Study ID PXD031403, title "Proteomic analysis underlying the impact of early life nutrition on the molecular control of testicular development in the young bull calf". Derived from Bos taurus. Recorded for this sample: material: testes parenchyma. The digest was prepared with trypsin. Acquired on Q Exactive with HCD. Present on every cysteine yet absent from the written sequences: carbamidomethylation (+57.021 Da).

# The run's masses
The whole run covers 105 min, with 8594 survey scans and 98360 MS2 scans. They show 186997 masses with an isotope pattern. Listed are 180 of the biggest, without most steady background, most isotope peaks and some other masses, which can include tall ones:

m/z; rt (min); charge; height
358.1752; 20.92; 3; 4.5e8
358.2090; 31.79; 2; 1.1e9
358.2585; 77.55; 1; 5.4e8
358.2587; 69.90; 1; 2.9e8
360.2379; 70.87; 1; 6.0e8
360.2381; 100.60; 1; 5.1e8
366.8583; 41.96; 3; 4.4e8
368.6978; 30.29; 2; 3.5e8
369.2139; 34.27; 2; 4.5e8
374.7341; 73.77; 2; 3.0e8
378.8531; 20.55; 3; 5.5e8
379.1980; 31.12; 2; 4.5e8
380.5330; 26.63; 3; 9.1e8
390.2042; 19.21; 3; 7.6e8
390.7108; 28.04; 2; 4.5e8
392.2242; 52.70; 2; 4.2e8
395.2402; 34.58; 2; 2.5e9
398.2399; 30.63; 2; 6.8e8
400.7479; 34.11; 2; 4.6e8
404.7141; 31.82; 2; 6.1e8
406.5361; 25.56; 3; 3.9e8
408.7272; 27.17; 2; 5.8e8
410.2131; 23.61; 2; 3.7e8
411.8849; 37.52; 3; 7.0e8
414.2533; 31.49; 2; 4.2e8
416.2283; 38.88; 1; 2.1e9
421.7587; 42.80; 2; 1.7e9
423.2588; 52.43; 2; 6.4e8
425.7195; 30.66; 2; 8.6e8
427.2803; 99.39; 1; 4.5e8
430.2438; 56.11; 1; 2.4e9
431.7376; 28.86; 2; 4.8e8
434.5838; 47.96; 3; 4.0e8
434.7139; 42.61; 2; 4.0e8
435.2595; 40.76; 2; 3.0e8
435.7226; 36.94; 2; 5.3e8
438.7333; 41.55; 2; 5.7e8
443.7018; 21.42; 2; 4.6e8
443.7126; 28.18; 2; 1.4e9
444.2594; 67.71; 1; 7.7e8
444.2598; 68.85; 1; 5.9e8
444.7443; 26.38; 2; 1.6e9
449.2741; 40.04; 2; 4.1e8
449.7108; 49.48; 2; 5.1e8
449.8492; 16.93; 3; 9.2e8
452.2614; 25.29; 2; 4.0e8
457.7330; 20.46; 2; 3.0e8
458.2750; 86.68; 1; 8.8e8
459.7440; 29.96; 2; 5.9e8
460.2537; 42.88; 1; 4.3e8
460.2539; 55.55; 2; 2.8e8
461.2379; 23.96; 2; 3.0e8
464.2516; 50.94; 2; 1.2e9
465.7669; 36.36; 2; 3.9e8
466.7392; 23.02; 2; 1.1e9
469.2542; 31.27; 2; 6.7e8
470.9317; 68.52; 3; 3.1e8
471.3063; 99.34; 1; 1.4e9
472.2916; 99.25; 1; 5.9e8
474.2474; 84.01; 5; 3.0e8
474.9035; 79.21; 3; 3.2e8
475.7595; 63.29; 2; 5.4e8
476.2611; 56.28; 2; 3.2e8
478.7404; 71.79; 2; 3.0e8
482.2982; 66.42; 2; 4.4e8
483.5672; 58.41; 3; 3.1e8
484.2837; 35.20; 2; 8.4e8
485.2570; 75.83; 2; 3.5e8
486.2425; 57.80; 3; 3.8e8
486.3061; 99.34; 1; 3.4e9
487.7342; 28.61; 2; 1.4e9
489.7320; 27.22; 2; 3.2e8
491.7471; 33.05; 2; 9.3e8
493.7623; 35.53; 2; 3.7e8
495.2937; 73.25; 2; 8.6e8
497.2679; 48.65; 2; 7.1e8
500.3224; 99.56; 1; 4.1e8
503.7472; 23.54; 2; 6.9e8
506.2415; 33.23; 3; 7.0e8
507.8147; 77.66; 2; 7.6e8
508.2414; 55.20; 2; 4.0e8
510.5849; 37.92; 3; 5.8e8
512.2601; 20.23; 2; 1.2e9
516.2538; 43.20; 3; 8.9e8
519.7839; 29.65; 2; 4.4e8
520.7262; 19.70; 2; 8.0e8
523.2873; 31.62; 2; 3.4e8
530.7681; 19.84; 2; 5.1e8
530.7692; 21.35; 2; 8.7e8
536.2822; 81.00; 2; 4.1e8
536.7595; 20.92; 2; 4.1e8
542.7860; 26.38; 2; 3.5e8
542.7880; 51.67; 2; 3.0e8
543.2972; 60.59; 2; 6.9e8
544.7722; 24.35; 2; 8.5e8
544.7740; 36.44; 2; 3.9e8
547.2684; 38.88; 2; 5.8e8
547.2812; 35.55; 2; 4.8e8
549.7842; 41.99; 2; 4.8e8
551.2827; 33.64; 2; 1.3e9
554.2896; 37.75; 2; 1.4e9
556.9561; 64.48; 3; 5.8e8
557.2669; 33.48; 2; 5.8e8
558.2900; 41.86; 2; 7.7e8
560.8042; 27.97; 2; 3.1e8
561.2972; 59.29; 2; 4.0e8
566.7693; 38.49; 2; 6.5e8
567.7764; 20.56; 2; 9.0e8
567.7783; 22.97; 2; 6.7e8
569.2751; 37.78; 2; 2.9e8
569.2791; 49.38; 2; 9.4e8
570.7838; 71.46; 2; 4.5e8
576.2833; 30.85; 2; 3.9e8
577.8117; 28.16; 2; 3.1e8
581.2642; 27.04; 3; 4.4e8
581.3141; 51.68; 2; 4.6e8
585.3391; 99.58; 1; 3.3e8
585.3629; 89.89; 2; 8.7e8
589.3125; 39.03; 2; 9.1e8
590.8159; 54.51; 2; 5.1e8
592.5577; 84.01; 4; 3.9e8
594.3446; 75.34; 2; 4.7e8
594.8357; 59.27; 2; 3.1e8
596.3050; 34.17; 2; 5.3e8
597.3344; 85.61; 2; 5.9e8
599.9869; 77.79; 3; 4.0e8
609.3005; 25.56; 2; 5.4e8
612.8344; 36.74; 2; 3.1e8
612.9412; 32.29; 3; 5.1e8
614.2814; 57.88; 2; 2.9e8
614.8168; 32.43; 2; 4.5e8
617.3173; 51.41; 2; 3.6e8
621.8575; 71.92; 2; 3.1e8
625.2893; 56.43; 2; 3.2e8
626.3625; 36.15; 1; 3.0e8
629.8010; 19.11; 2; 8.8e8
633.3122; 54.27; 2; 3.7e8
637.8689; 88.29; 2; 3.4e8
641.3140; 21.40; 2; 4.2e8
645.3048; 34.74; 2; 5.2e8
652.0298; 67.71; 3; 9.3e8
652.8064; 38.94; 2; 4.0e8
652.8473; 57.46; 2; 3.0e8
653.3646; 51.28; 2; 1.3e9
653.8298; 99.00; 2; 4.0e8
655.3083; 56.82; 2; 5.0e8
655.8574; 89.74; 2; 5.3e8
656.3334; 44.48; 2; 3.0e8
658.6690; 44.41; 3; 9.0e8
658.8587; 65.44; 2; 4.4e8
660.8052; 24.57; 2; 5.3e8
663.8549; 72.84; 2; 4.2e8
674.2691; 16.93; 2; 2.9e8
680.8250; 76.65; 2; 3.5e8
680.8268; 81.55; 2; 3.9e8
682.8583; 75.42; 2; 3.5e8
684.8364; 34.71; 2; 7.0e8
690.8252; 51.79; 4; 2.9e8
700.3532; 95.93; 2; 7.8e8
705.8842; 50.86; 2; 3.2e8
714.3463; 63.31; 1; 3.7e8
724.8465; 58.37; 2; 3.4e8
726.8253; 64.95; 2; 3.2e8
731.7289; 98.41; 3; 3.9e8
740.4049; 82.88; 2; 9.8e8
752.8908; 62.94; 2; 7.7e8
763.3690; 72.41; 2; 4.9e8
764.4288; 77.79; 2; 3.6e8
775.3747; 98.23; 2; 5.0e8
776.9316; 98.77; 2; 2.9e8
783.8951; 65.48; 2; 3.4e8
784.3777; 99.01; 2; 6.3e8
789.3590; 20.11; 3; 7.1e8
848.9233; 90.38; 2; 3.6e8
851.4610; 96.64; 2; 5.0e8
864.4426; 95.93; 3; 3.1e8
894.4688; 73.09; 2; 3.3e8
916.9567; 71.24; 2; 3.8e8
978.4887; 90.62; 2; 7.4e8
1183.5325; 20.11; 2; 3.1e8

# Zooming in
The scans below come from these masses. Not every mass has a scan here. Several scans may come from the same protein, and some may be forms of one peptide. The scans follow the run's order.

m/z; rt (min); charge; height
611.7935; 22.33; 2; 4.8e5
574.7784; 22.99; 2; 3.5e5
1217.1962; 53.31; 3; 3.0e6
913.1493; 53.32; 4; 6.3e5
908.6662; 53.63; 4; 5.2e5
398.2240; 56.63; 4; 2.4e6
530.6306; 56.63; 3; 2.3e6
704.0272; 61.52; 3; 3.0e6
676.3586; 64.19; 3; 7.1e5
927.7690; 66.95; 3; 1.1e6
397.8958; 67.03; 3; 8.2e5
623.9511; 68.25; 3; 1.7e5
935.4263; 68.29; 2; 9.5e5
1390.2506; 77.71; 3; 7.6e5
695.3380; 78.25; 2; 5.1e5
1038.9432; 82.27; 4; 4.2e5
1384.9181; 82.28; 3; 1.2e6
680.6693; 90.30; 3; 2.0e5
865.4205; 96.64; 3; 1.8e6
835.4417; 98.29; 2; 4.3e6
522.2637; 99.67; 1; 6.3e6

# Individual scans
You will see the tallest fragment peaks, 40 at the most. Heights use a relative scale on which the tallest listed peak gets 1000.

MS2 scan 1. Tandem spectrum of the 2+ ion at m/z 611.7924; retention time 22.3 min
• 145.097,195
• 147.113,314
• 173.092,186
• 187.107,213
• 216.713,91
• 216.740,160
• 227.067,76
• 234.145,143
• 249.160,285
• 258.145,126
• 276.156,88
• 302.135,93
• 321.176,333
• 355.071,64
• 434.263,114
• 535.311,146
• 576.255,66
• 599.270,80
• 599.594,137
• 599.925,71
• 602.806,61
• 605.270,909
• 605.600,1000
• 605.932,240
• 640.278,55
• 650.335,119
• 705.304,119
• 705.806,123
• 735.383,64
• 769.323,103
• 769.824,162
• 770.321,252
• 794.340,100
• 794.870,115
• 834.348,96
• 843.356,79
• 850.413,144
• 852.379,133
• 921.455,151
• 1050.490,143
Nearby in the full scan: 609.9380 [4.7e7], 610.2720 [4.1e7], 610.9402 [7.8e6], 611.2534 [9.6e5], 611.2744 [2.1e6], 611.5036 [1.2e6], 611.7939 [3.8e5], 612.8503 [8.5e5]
First choice: TAEADTSSELAK, probability 0.90
From: Histone-lysine N-methyltransferase SETD2 (SETD2, F1MDT8)
Peaks accounted for:
ion	m/z
a2+	145.097
y1+	147.113
b2+	173.092
b3+	302.135
y7+	735.383
y8+	850.413
y9+	921.455
y10+	1050.490

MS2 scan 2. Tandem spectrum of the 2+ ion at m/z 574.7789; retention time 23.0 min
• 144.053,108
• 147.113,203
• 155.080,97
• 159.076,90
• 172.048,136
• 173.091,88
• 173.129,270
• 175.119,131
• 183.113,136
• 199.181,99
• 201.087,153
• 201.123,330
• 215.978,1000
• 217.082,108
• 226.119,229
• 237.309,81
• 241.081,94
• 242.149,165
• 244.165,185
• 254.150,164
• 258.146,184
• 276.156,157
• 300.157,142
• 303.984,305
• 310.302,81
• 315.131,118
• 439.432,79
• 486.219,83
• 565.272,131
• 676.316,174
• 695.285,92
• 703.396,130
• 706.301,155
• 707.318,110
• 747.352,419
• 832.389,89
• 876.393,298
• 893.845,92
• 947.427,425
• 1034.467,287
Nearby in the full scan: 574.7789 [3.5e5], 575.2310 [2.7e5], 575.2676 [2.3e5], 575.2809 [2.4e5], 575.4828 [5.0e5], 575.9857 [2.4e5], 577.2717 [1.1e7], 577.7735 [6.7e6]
First choice: LSAEADTDTPK via the M+1 peak, probability 0.99
From: Histone-lysine N-methyltransferase SETD2 (SETD2, F1MDT8)
Peaks accounted for:
ion	m/z
y1+	147.113
int SA	159.076
int AE-CO	173.091
a2+	173.129
b2-H2O+	183.113
int AE	201.087
b2+	201.123
int DT	217.082
y2+	244.165
b3-H2O+	254.150
parent-H2O++	565.272
y6+	676.316
y7+	747.352
y8+	876.393
y9+	947.427
y10+	1034.467

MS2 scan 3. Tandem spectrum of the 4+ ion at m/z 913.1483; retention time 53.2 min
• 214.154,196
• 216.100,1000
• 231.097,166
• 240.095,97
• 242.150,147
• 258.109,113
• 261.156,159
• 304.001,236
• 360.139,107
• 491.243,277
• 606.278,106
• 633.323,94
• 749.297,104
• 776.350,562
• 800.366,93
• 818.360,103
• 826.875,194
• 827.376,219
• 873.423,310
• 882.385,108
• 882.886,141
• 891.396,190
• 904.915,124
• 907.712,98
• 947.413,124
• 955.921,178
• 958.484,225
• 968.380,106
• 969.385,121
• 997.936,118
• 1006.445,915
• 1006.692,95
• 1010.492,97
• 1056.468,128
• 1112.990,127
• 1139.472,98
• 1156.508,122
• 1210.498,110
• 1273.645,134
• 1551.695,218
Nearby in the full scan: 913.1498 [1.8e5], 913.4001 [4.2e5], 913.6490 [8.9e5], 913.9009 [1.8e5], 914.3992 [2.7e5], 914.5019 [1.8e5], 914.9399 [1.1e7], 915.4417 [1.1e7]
First choice: QISYNCSDLEQSNVTEETPEGEEHPVADTENK, probability 0.90
From: SERPINE1 mRNA binding protein 1 (SERBP1, A0AAF6DM04)
Peaks accounted for:
ion	m/z
a2+	214.154
int TE	231.097
b2+	242.150
int EQ	258.109
y2+	261.156
int TEE	360.139
y4+	491.243
b5+	606.278
b6-NH3+	749.297
y14++	776.350
y15-NH3++	818.360
y15++	826.875
y15++ isotope	827.376
y8+	873.423
y16-H2O++	882.385
y16-NH3++	882.886
y16++	891.396
y17-NH3++	947.413
y17++	955.921
b8+	968.380
b8+ isotope	969.385
y18-NH3++	997.936
y18++	1006.445
y9+	1010.492
y20++	1112.990
y21++	1156.508
b10+	1210.498
y14+	1551.695

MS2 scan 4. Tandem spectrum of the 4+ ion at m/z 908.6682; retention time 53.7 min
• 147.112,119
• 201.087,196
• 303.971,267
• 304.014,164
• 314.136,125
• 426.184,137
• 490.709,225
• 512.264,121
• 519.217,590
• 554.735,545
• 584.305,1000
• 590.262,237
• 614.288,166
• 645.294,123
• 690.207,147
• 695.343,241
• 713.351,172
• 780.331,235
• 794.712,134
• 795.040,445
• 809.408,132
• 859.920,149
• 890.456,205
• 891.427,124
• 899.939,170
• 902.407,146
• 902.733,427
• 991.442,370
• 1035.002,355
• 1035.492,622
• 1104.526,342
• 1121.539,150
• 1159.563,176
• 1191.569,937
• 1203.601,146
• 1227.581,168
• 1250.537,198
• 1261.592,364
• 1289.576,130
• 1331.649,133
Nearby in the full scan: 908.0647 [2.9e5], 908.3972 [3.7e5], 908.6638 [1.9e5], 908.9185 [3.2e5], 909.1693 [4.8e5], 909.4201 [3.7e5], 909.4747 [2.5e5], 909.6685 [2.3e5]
First choice: HQQEQEAEGAAAPTDPEMVTLHPEPSSTM[+15.9949]GQVGR, probability 0.90
From: Bcl-2 homologous antagonist/killer (BAK1, Q05KI7)
Peaks accounted for:
ion	m/z
int PTD	314.136
b7++	426.184
b8++	490.709
b9++	519.217
b10++	554.735
b11++	590.262
b6+	780.331
y22+++	794.712
y19++	1035.002
y10+	1035.492
y22-CH4SO++	1159.563
y22++	1191.569
b12+	1250.537
y12+	1261.592
y25-NH3++	1289.576
Another precursor seems to contribute: EAVGEGAVLYEDPPDQK (2+), giving y1+ 147.112, b2+ 201.087, y5+ 584.305, b8+ 713.351, y8+ 991.442, y9+ 1104.526, y10+ 1203.601, y12+ 1331.649

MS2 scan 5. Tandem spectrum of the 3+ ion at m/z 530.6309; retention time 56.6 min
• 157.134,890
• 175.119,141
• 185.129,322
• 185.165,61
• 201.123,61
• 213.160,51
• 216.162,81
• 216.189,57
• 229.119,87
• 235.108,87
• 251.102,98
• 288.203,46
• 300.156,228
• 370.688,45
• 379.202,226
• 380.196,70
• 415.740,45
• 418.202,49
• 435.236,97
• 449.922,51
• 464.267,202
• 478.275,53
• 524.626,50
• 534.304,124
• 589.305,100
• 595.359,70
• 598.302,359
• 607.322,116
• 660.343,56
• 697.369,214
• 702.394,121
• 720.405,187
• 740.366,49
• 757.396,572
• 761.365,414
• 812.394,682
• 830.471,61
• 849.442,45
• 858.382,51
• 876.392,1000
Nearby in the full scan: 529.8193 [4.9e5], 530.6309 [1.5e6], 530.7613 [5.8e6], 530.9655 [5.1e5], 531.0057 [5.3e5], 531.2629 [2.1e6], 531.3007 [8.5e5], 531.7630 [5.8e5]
First choice: ELHINLIPNKQDR, probability 0.99
From: Heat shock protein HSP 90-alpha (HSP90AA1, Q76LV2)
Peaks accounted for:
ion	m/z
y1+	175.119
y6-NH3++	370.688
y6++	379.202
b3+	380.196
y3+	418.202
y11+++	449.922
int LHIN	478.275
parent-H2O+++	524.626
b5-H2O+	589.305
b5+	607.322
y5+	660.343
b6-H2O+	702.394
b6+	720.405
y6-NH3+	740.366
y6+	757.396
Another precursor seems to contribute: ALDYYM[+15.9949]LR (2+), giving b2+ 185.129, y2+ 288.203, b3+ 300.156, y3+ 435.236, y4+ 598.302, y5+ 761.365, y6+ 876.392

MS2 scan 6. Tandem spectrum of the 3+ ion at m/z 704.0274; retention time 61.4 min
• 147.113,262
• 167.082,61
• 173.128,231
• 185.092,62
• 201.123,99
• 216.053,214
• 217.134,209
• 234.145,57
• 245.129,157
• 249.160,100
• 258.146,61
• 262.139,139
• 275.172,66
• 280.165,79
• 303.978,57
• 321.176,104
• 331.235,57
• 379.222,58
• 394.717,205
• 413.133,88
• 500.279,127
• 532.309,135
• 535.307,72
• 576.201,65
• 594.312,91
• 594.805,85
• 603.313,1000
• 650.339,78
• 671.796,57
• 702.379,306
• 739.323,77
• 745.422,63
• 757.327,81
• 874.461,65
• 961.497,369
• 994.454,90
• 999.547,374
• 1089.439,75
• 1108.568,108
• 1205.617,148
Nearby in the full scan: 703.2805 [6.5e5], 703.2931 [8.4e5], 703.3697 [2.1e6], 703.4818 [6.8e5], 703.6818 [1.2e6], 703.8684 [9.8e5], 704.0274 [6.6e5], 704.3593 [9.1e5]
First choice: EEPQSSVPSAVPSLPAGSGVSK, probability 0.60; something else, probability 0.40
From: Bucentaur-2 (p97bcnt2, A0JBZ9), if the peptide is right
Peaks accounted for:
ion	m/z
y1+	147.113
y2+	234.145
int SAV	258.146
y11++	500.279
y8+	702.379
b7-H2O+	739.323
b10-H2O+	994.454
y11+	999.547
Another precursor seems to contribute: SLPFSENVSAVQK (2+), giving b2+ 201.123, y2+ 275.172, y5+ 532.309, y7+ 745.422, y8+ 874.461, y9+ 961.497, y10+ 1108.568, y11+ 1205.617

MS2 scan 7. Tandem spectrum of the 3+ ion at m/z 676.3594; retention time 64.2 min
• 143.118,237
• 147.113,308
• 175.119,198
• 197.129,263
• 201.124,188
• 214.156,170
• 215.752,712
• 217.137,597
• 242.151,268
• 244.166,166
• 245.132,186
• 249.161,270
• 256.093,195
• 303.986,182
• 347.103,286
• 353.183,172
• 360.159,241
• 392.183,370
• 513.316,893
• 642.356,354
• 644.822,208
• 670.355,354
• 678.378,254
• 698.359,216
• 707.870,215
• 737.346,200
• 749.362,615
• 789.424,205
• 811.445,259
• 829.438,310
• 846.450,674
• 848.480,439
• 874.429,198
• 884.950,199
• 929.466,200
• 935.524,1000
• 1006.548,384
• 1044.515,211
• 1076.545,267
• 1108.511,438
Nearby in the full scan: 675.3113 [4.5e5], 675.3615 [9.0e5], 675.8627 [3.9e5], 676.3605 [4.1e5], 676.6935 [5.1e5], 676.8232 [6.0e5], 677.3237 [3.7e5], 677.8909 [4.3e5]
First choice: QLQGSVLQVVHTPENYSK, probability 0.90
From: CD48 molecule (CD48, Q2KHZ6)
Peaks accounted for:
ion	m/z
y1+	147.113
a2+	214.156
b2+	242.151
b3-NH3+	353.183
parent-H2O+++	670.355
y12++	707.870
y6+	737.346
y15++	829.438
y16-NH3++	884.950
b9-H2O+	935.524

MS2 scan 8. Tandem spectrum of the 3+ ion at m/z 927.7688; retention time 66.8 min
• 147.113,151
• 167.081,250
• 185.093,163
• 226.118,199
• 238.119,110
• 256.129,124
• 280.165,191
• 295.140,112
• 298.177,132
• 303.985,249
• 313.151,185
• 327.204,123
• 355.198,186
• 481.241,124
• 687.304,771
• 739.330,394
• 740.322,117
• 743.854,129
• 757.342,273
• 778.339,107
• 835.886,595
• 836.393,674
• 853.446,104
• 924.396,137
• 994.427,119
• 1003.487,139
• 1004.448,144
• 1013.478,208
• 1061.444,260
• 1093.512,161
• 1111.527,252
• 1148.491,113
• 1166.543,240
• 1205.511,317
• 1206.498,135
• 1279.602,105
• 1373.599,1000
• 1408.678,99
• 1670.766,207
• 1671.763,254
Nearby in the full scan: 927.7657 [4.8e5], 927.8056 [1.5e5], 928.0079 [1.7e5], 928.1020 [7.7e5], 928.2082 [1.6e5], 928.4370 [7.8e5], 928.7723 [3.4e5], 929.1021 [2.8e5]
First choice: EEPQSSVPSAVPSLPAGSGPENCDLEK, probability 0.90
From: Bucentaur-2 (p97bcnt2, A0JBZ9)
Peaks accounted for:
ion	m/z
y1+	147.113
int PS-H2O	167.081
int PS	185.093
int PQ	226.118
int PSA-H2O	238.119
int PSA	256.129
int PSL-H2O	280.165
int PQS-H2O	295.140
int PSL	298.177
int PQS	313.151
int VPSA	355.198
y13++	687.304
b7-H2O+	739.330
b7-NH3+	740.322
y14++	743.854
b7+	757.342
y6+	778.339
y16++	835.886
b8-H2O+	836.393
b9-NH3+	924.396
y8+	1004.448
y9+	1061.444
b11-H2O+	1093.512
b11+	1111.527
y10+	1148.491
y11+	1205.511
y13+	1373.599
b14+	1408.678
y16+	1670.766
y16+ isotope	1671.763

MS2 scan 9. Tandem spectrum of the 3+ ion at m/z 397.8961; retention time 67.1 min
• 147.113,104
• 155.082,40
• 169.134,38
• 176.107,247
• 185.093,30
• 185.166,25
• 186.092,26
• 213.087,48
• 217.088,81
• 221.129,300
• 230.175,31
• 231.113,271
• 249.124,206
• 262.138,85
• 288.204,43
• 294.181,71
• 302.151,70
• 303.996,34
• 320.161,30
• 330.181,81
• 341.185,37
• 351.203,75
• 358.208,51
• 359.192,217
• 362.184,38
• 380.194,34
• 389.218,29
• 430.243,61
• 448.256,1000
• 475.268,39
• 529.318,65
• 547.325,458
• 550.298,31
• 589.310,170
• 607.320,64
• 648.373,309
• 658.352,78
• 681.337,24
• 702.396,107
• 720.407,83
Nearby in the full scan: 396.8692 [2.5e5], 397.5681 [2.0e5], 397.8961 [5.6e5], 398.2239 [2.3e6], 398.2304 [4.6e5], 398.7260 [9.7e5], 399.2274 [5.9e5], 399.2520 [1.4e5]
Compared with scan 5, this peptide measures about 398.20 Da lighter. Recurring here: scan 5's b3+, b5+ and b6+. Moved by the same mass: that scan's y5+ to 262.138 (y2+ here), y6+ to 359.192 (y3+ here).
First choice: ELHINLIPN[+0.9840]K, probability 0.98
From: Heat shock protein HSP 90-alpha (HSP90AA1, Q76LV2)
Peaks accounted for:
ion	m/z
y1+	147.113
y2+	262.138
y3-H2O+	341.185
y3+	359.192
b3-H2O+	362.184
b3+	380.194
y8++	475.268
b5-H2O+	589.310
b5+	607.320
b6-H2O+	702.396
b6+	720.407

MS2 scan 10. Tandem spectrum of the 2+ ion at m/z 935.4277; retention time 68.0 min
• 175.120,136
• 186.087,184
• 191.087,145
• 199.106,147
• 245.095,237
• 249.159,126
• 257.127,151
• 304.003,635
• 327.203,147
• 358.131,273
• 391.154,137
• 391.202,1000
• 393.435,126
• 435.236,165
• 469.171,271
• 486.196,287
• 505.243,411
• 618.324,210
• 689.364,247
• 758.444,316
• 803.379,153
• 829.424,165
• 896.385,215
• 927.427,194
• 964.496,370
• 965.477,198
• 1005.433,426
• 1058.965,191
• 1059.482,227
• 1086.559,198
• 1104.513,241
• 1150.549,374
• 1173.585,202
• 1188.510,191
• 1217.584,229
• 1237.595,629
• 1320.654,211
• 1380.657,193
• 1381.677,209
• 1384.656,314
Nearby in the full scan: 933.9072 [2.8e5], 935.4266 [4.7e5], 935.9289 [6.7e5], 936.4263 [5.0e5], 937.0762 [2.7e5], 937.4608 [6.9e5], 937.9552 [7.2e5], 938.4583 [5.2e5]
First choice: DGGQQFSGEFQALNPM[+15.9949]K, probability 0.99
From: Maleylacetoacetate isomerase (GSTZ1, A0AAA9TXU3)
Peaks accounted for:
ion	m/z
int GQ	186.087
int PM[+15.9949]	245.095
int QQ	257.127
y3-CH4SO+	327.203
b4+	358.131
y3+	391.202
b5-NH3+	469.171
b5+	486.196
y4+	505.243
y5+	618.324
y6+	689.364
y8+	964.496
y10-CH4SO+	1086.559
y10+	1150.549
y11-CH4SO+	1173.585
y11+	1237.595
y12-CH4SO+	1320.654
y12+	1384.656

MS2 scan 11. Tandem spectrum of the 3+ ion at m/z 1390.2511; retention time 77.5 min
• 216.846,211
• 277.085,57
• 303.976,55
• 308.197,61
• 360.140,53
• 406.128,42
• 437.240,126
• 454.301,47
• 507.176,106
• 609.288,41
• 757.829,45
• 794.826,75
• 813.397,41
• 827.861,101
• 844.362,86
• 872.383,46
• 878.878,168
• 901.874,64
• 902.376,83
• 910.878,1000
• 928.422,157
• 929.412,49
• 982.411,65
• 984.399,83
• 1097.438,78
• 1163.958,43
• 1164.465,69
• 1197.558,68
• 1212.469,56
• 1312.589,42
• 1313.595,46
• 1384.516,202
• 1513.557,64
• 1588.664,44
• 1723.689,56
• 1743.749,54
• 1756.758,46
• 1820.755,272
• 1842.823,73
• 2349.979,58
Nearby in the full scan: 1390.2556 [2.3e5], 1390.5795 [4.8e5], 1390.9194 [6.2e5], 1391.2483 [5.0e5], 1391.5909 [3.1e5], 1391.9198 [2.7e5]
First choice: LGLGIDEDDPTADDSSAAVTEEM[+15.9949]PPLEGDDDTSRM[+15.9949]EEVD, probability 0.90
From: Heat shock protein HSP 90-alpha (HSP90AA1, Q76LV2)
Peaks accounted for:
ion	m/z
int EM[+15.9949]	277.085
int PPL	308.197
int TEE	360.140
int EEM[+15.9949]	406.128
int PPLE	437.240
b5+	454.301
int TEEM[+15.9949]	507.176
int PPLEGD	609.288
b8+	813.397
y16-CH4SO++	878.878
y16-H2O++	901.874
y16-H2O++ isotope	902.376
y16++	910.878
b9+	928.422
y8+	982.411
y17++	984.399
y9+	1097.438
y20++	1163.958
y20++ isotope	1164.465
b12+	1197.558
y10+	1212.469
b13+	1312.589
b13+ isotope	1313.595
y12+	1384.516
y13+	1513.557
y15+	1723.689
b18+	1743.749
y16+	1820.755
b19+	1842.823

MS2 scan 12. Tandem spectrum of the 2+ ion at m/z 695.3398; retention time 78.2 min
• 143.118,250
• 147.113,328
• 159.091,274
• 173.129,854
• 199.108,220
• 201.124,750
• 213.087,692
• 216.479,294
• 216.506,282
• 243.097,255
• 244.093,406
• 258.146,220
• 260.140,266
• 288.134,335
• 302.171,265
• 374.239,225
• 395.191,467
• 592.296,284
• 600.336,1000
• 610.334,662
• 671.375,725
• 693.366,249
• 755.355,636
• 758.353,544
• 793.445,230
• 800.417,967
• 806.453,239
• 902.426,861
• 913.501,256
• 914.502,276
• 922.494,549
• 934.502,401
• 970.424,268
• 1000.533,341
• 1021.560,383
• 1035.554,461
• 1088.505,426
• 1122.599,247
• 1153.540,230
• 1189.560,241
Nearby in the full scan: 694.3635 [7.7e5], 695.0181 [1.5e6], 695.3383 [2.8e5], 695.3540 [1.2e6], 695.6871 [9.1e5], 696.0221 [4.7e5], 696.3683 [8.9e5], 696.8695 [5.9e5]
First choice: SLTWFYTTDQK, probability 0.99
From: CD48 molecule (CD48, Q2KHZ6)
Peaks accounted for:
ion	m/z
y1+	147.113
Imm-W	159.091
a2+	173.129
b2+	201.124
y2-NH3+	258.146
y5-NH3++	288.134
b3+	302.171
y5+	592.296
y6+	755.355
y7+	902.426
y8+	1088.505
y9+	1189.560
Another precursor seems to contribute: CPSVSVGAPDLSLEAPEGGIK (3+), giving y4+ 374.239, y6+ 600.336, y7+ 671.375, b8+ 758.353, y8+ 800.417, y9+ 913.501, y10+ 1000.533

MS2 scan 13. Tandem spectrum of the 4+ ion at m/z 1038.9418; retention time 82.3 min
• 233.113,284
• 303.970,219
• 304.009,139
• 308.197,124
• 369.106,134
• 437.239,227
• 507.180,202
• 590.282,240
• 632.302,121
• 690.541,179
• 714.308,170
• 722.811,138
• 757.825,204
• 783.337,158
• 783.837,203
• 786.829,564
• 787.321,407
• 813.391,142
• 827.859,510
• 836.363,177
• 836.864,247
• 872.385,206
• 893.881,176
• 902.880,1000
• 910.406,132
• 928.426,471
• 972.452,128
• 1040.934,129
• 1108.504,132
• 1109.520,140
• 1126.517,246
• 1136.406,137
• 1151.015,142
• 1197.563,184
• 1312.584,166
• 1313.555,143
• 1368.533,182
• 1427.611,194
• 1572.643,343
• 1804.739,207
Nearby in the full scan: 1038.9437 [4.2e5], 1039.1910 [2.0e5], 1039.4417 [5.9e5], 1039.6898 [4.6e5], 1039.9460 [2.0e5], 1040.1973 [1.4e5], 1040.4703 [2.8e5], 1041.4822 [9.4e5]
Relative to scan 11, the neutral mass is about 15.99 Da lighter. Recurring here: scan 11's b8+, b9+, b12+ and b13+. Moved by the same mass, divided by the ion's charge: scan 11's y12+ to 1368.533, y16+ to 1804.739, y16++ to 902.880.
First choice: LGLGIDEDDPTADDSSAAVTEEM[+15.9949]PPLEGDDDTSRMEEVD, probability 0.90
From: Heat shock protein HSP 90-alpha (HSP90AA1, Q76LV2)
Peaks accounted for:
ion	m/z
y2+	233.113
int PPL	308.197
int PPLE	437.239
b8+	813.391
y16-H2O++	893.881
y16++	902.880
b9-H2O+	910.406
b9+	928.426
y18++	1040.934
b11-H2O+	1108.504
b11+	1126.517
b12+	1197.563
b13+	1312.584
y12+	1368.533
b14+	1427.611
y16+	1804.739

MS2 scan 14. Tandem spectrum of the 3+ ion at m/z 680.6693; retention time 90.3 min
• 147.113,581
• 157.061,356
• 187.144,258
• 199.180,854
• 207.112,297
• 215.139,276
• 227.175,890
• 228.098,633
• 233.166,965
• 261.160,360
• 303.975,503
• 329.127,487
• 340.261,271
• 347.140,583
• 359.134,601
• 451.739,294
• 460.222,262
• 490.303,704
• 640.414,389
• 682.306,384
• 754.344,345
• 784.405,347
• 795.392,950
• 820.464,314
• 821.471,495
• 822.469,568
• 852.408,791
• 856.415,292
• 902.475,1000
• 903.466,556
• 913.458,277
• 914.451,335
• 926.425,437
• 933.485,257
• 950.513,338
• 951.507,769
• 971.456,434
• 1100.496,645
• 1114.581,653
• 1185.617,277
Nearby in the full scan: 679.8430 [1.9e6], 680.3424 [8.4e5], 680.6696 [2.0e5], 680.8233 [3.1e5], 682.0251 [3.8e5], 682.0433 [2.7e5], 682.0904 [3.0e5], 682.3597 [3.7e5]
First choice: CSVLPLSQNQEFM[+15.9949]PFVK, probability 0.90
From: Glycine--tRNA ligase (GARS1, A5D7A2)
Peaks accounted for:
ion	m/z
y1+	147.113
b3-H2O+	329.127
b3+	347.140
b4+	460.222
y4+	490.303
y6+	784.405
y7+	913.458

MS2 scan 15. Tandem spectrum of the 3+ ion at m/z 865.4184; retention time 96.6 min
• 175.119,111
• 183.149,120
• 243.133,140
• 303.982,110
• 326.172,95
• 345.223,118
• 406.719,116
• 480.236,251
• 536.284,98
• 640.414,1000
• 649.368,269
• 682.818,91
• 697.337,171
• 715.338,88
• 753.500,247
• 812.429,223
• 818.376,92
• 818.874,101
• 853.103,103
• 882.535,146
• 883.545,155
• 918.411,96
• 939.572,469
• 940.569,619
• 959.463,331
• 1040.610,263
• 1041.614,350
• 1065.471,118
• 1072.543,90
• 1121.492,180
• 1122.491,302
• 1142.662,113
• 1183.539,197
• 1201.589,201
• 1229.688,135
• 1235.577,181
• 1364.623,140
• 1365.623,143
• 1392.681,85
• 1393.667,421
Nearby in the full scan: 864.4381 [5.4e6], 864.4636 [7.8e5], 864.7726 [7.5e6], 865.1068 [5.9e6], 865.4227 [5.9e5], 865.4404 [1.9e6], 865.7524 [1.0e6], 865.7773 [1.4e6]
First choice: HGLEVIYM[+15.9949]IEPIDEYCVQ[+0.9840]QLK, probability 0.45; HGLEVIYM[+15.9949]IEPIDEYCVQQ[+0.9840]LK, probability 0.35; something else, probability 0.20
From: Heat shock protein HSP 90-alpha (HSP90AA1, Q76LV2), if the peptide is right
Peaks accounted for, taking the likeliest candidate:
ion	m/z
int PID	326.172
b7++	406.719
b8++	480.236
b5+	536.284
b6+	649.368
y11++	697.337
b7+	812.429
b8+	959.463
b9+	1072.543
y9+	1183.539
b10+	1201.589
y11+	1393.667

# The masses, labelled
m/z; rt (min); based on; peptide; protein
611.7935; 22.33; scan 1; TAEADTSSELAK; SETD2
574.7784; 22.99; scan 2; LSAEADTDTPK via the M+1 peak; SETD2
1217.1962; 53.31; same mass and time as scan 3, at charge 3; QISYNCSDLEQSNVTEETPEGEEHPVADTENK; SERBP1
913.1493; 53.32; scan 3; QISYNCSDLEQSNVTEETPEGEEHPVADTENK; SERBP1
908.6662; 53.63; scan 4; HQQEQEAEGAAAPTDPEMVTLHPEPSSTM[+15.9949]GQVGR; BAK1
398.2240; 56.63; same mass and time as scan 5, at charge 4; ELHINLIPNKQDR; HSP90AA1
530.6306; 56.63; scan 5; ELHINLIPNKQDR; HSP90AA1
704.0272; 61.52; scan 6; EEPQSSVPSAVPSLPAGSGVSK (uncertain); p97bcnt2, if the peptide is right
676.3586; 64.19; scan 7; QLQGSVLQVVHTPENYSK; CD48
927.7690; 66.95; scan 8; EEPQSSVPSAVPSLPAGSGPENCDLEK; p97bcnt2
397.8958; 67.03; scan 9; ELHINLIPN[+0.9840]K; HSP90AA1
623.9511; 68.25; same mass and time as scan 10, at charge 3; DGGQQFSGEFQALNPM[+15.9949]K; GSTZ1
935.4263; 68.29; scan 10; DGGQQFSGEFQALNPM[+15.9949]K; GSTZ1
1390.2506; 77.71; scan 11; LGLGIDEDDPTADDSSAAVTEEM[+15.9949]PPLEGDDDTSRM[+15.9949]EEVD; HSP90AA1
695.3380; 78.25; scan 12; SLTWFYTTDQK; CD48
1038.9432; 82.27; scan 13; LGLGIDEDDPTADDSSAAVTEEM[+15.9949]PPLEGDDDTSRMEEVD; HSP90AA1
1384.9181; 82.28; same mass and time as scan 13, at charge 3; LGLGIDEDDPTADDSSAAVTEEM[+15.9949]PPLEGDDDTSRMEEVD; HSP90AA1
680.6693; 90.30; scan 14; CSVLPLSQNQEFM[+15.9949]PFVK; GARS1
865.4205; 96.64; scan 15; HGLEVIYM[+15.9949]IEPIDEYCVQ[+0.9840]QLK (only a guess); HSP90AA1, if the peptide is right
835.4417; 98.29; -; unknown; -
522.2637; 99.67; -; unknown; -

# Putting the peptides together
- Scans 1 and 2: 2 peptides of Histone-lysine N-methyltransferase SETD2 (SETD2, F1MDT8). These scans cover residues 1863-1873 and 2456-2467 of its 2563 residues.
- Scans 5, 9, 11 and 13: 3 peptides of Heat shock protein HSP 90-alpha (HSP90AA1, Q76LV2). These scans cover residues 75-87 and 695-733 of its 733 residues. Scan 15 may belong here too.
- Scans 7 and 12: 2 peptides of CD48 molecule (CD48, Q2KHZ6). These scans cover residues 52-62 and 171-188 of its 239 residues.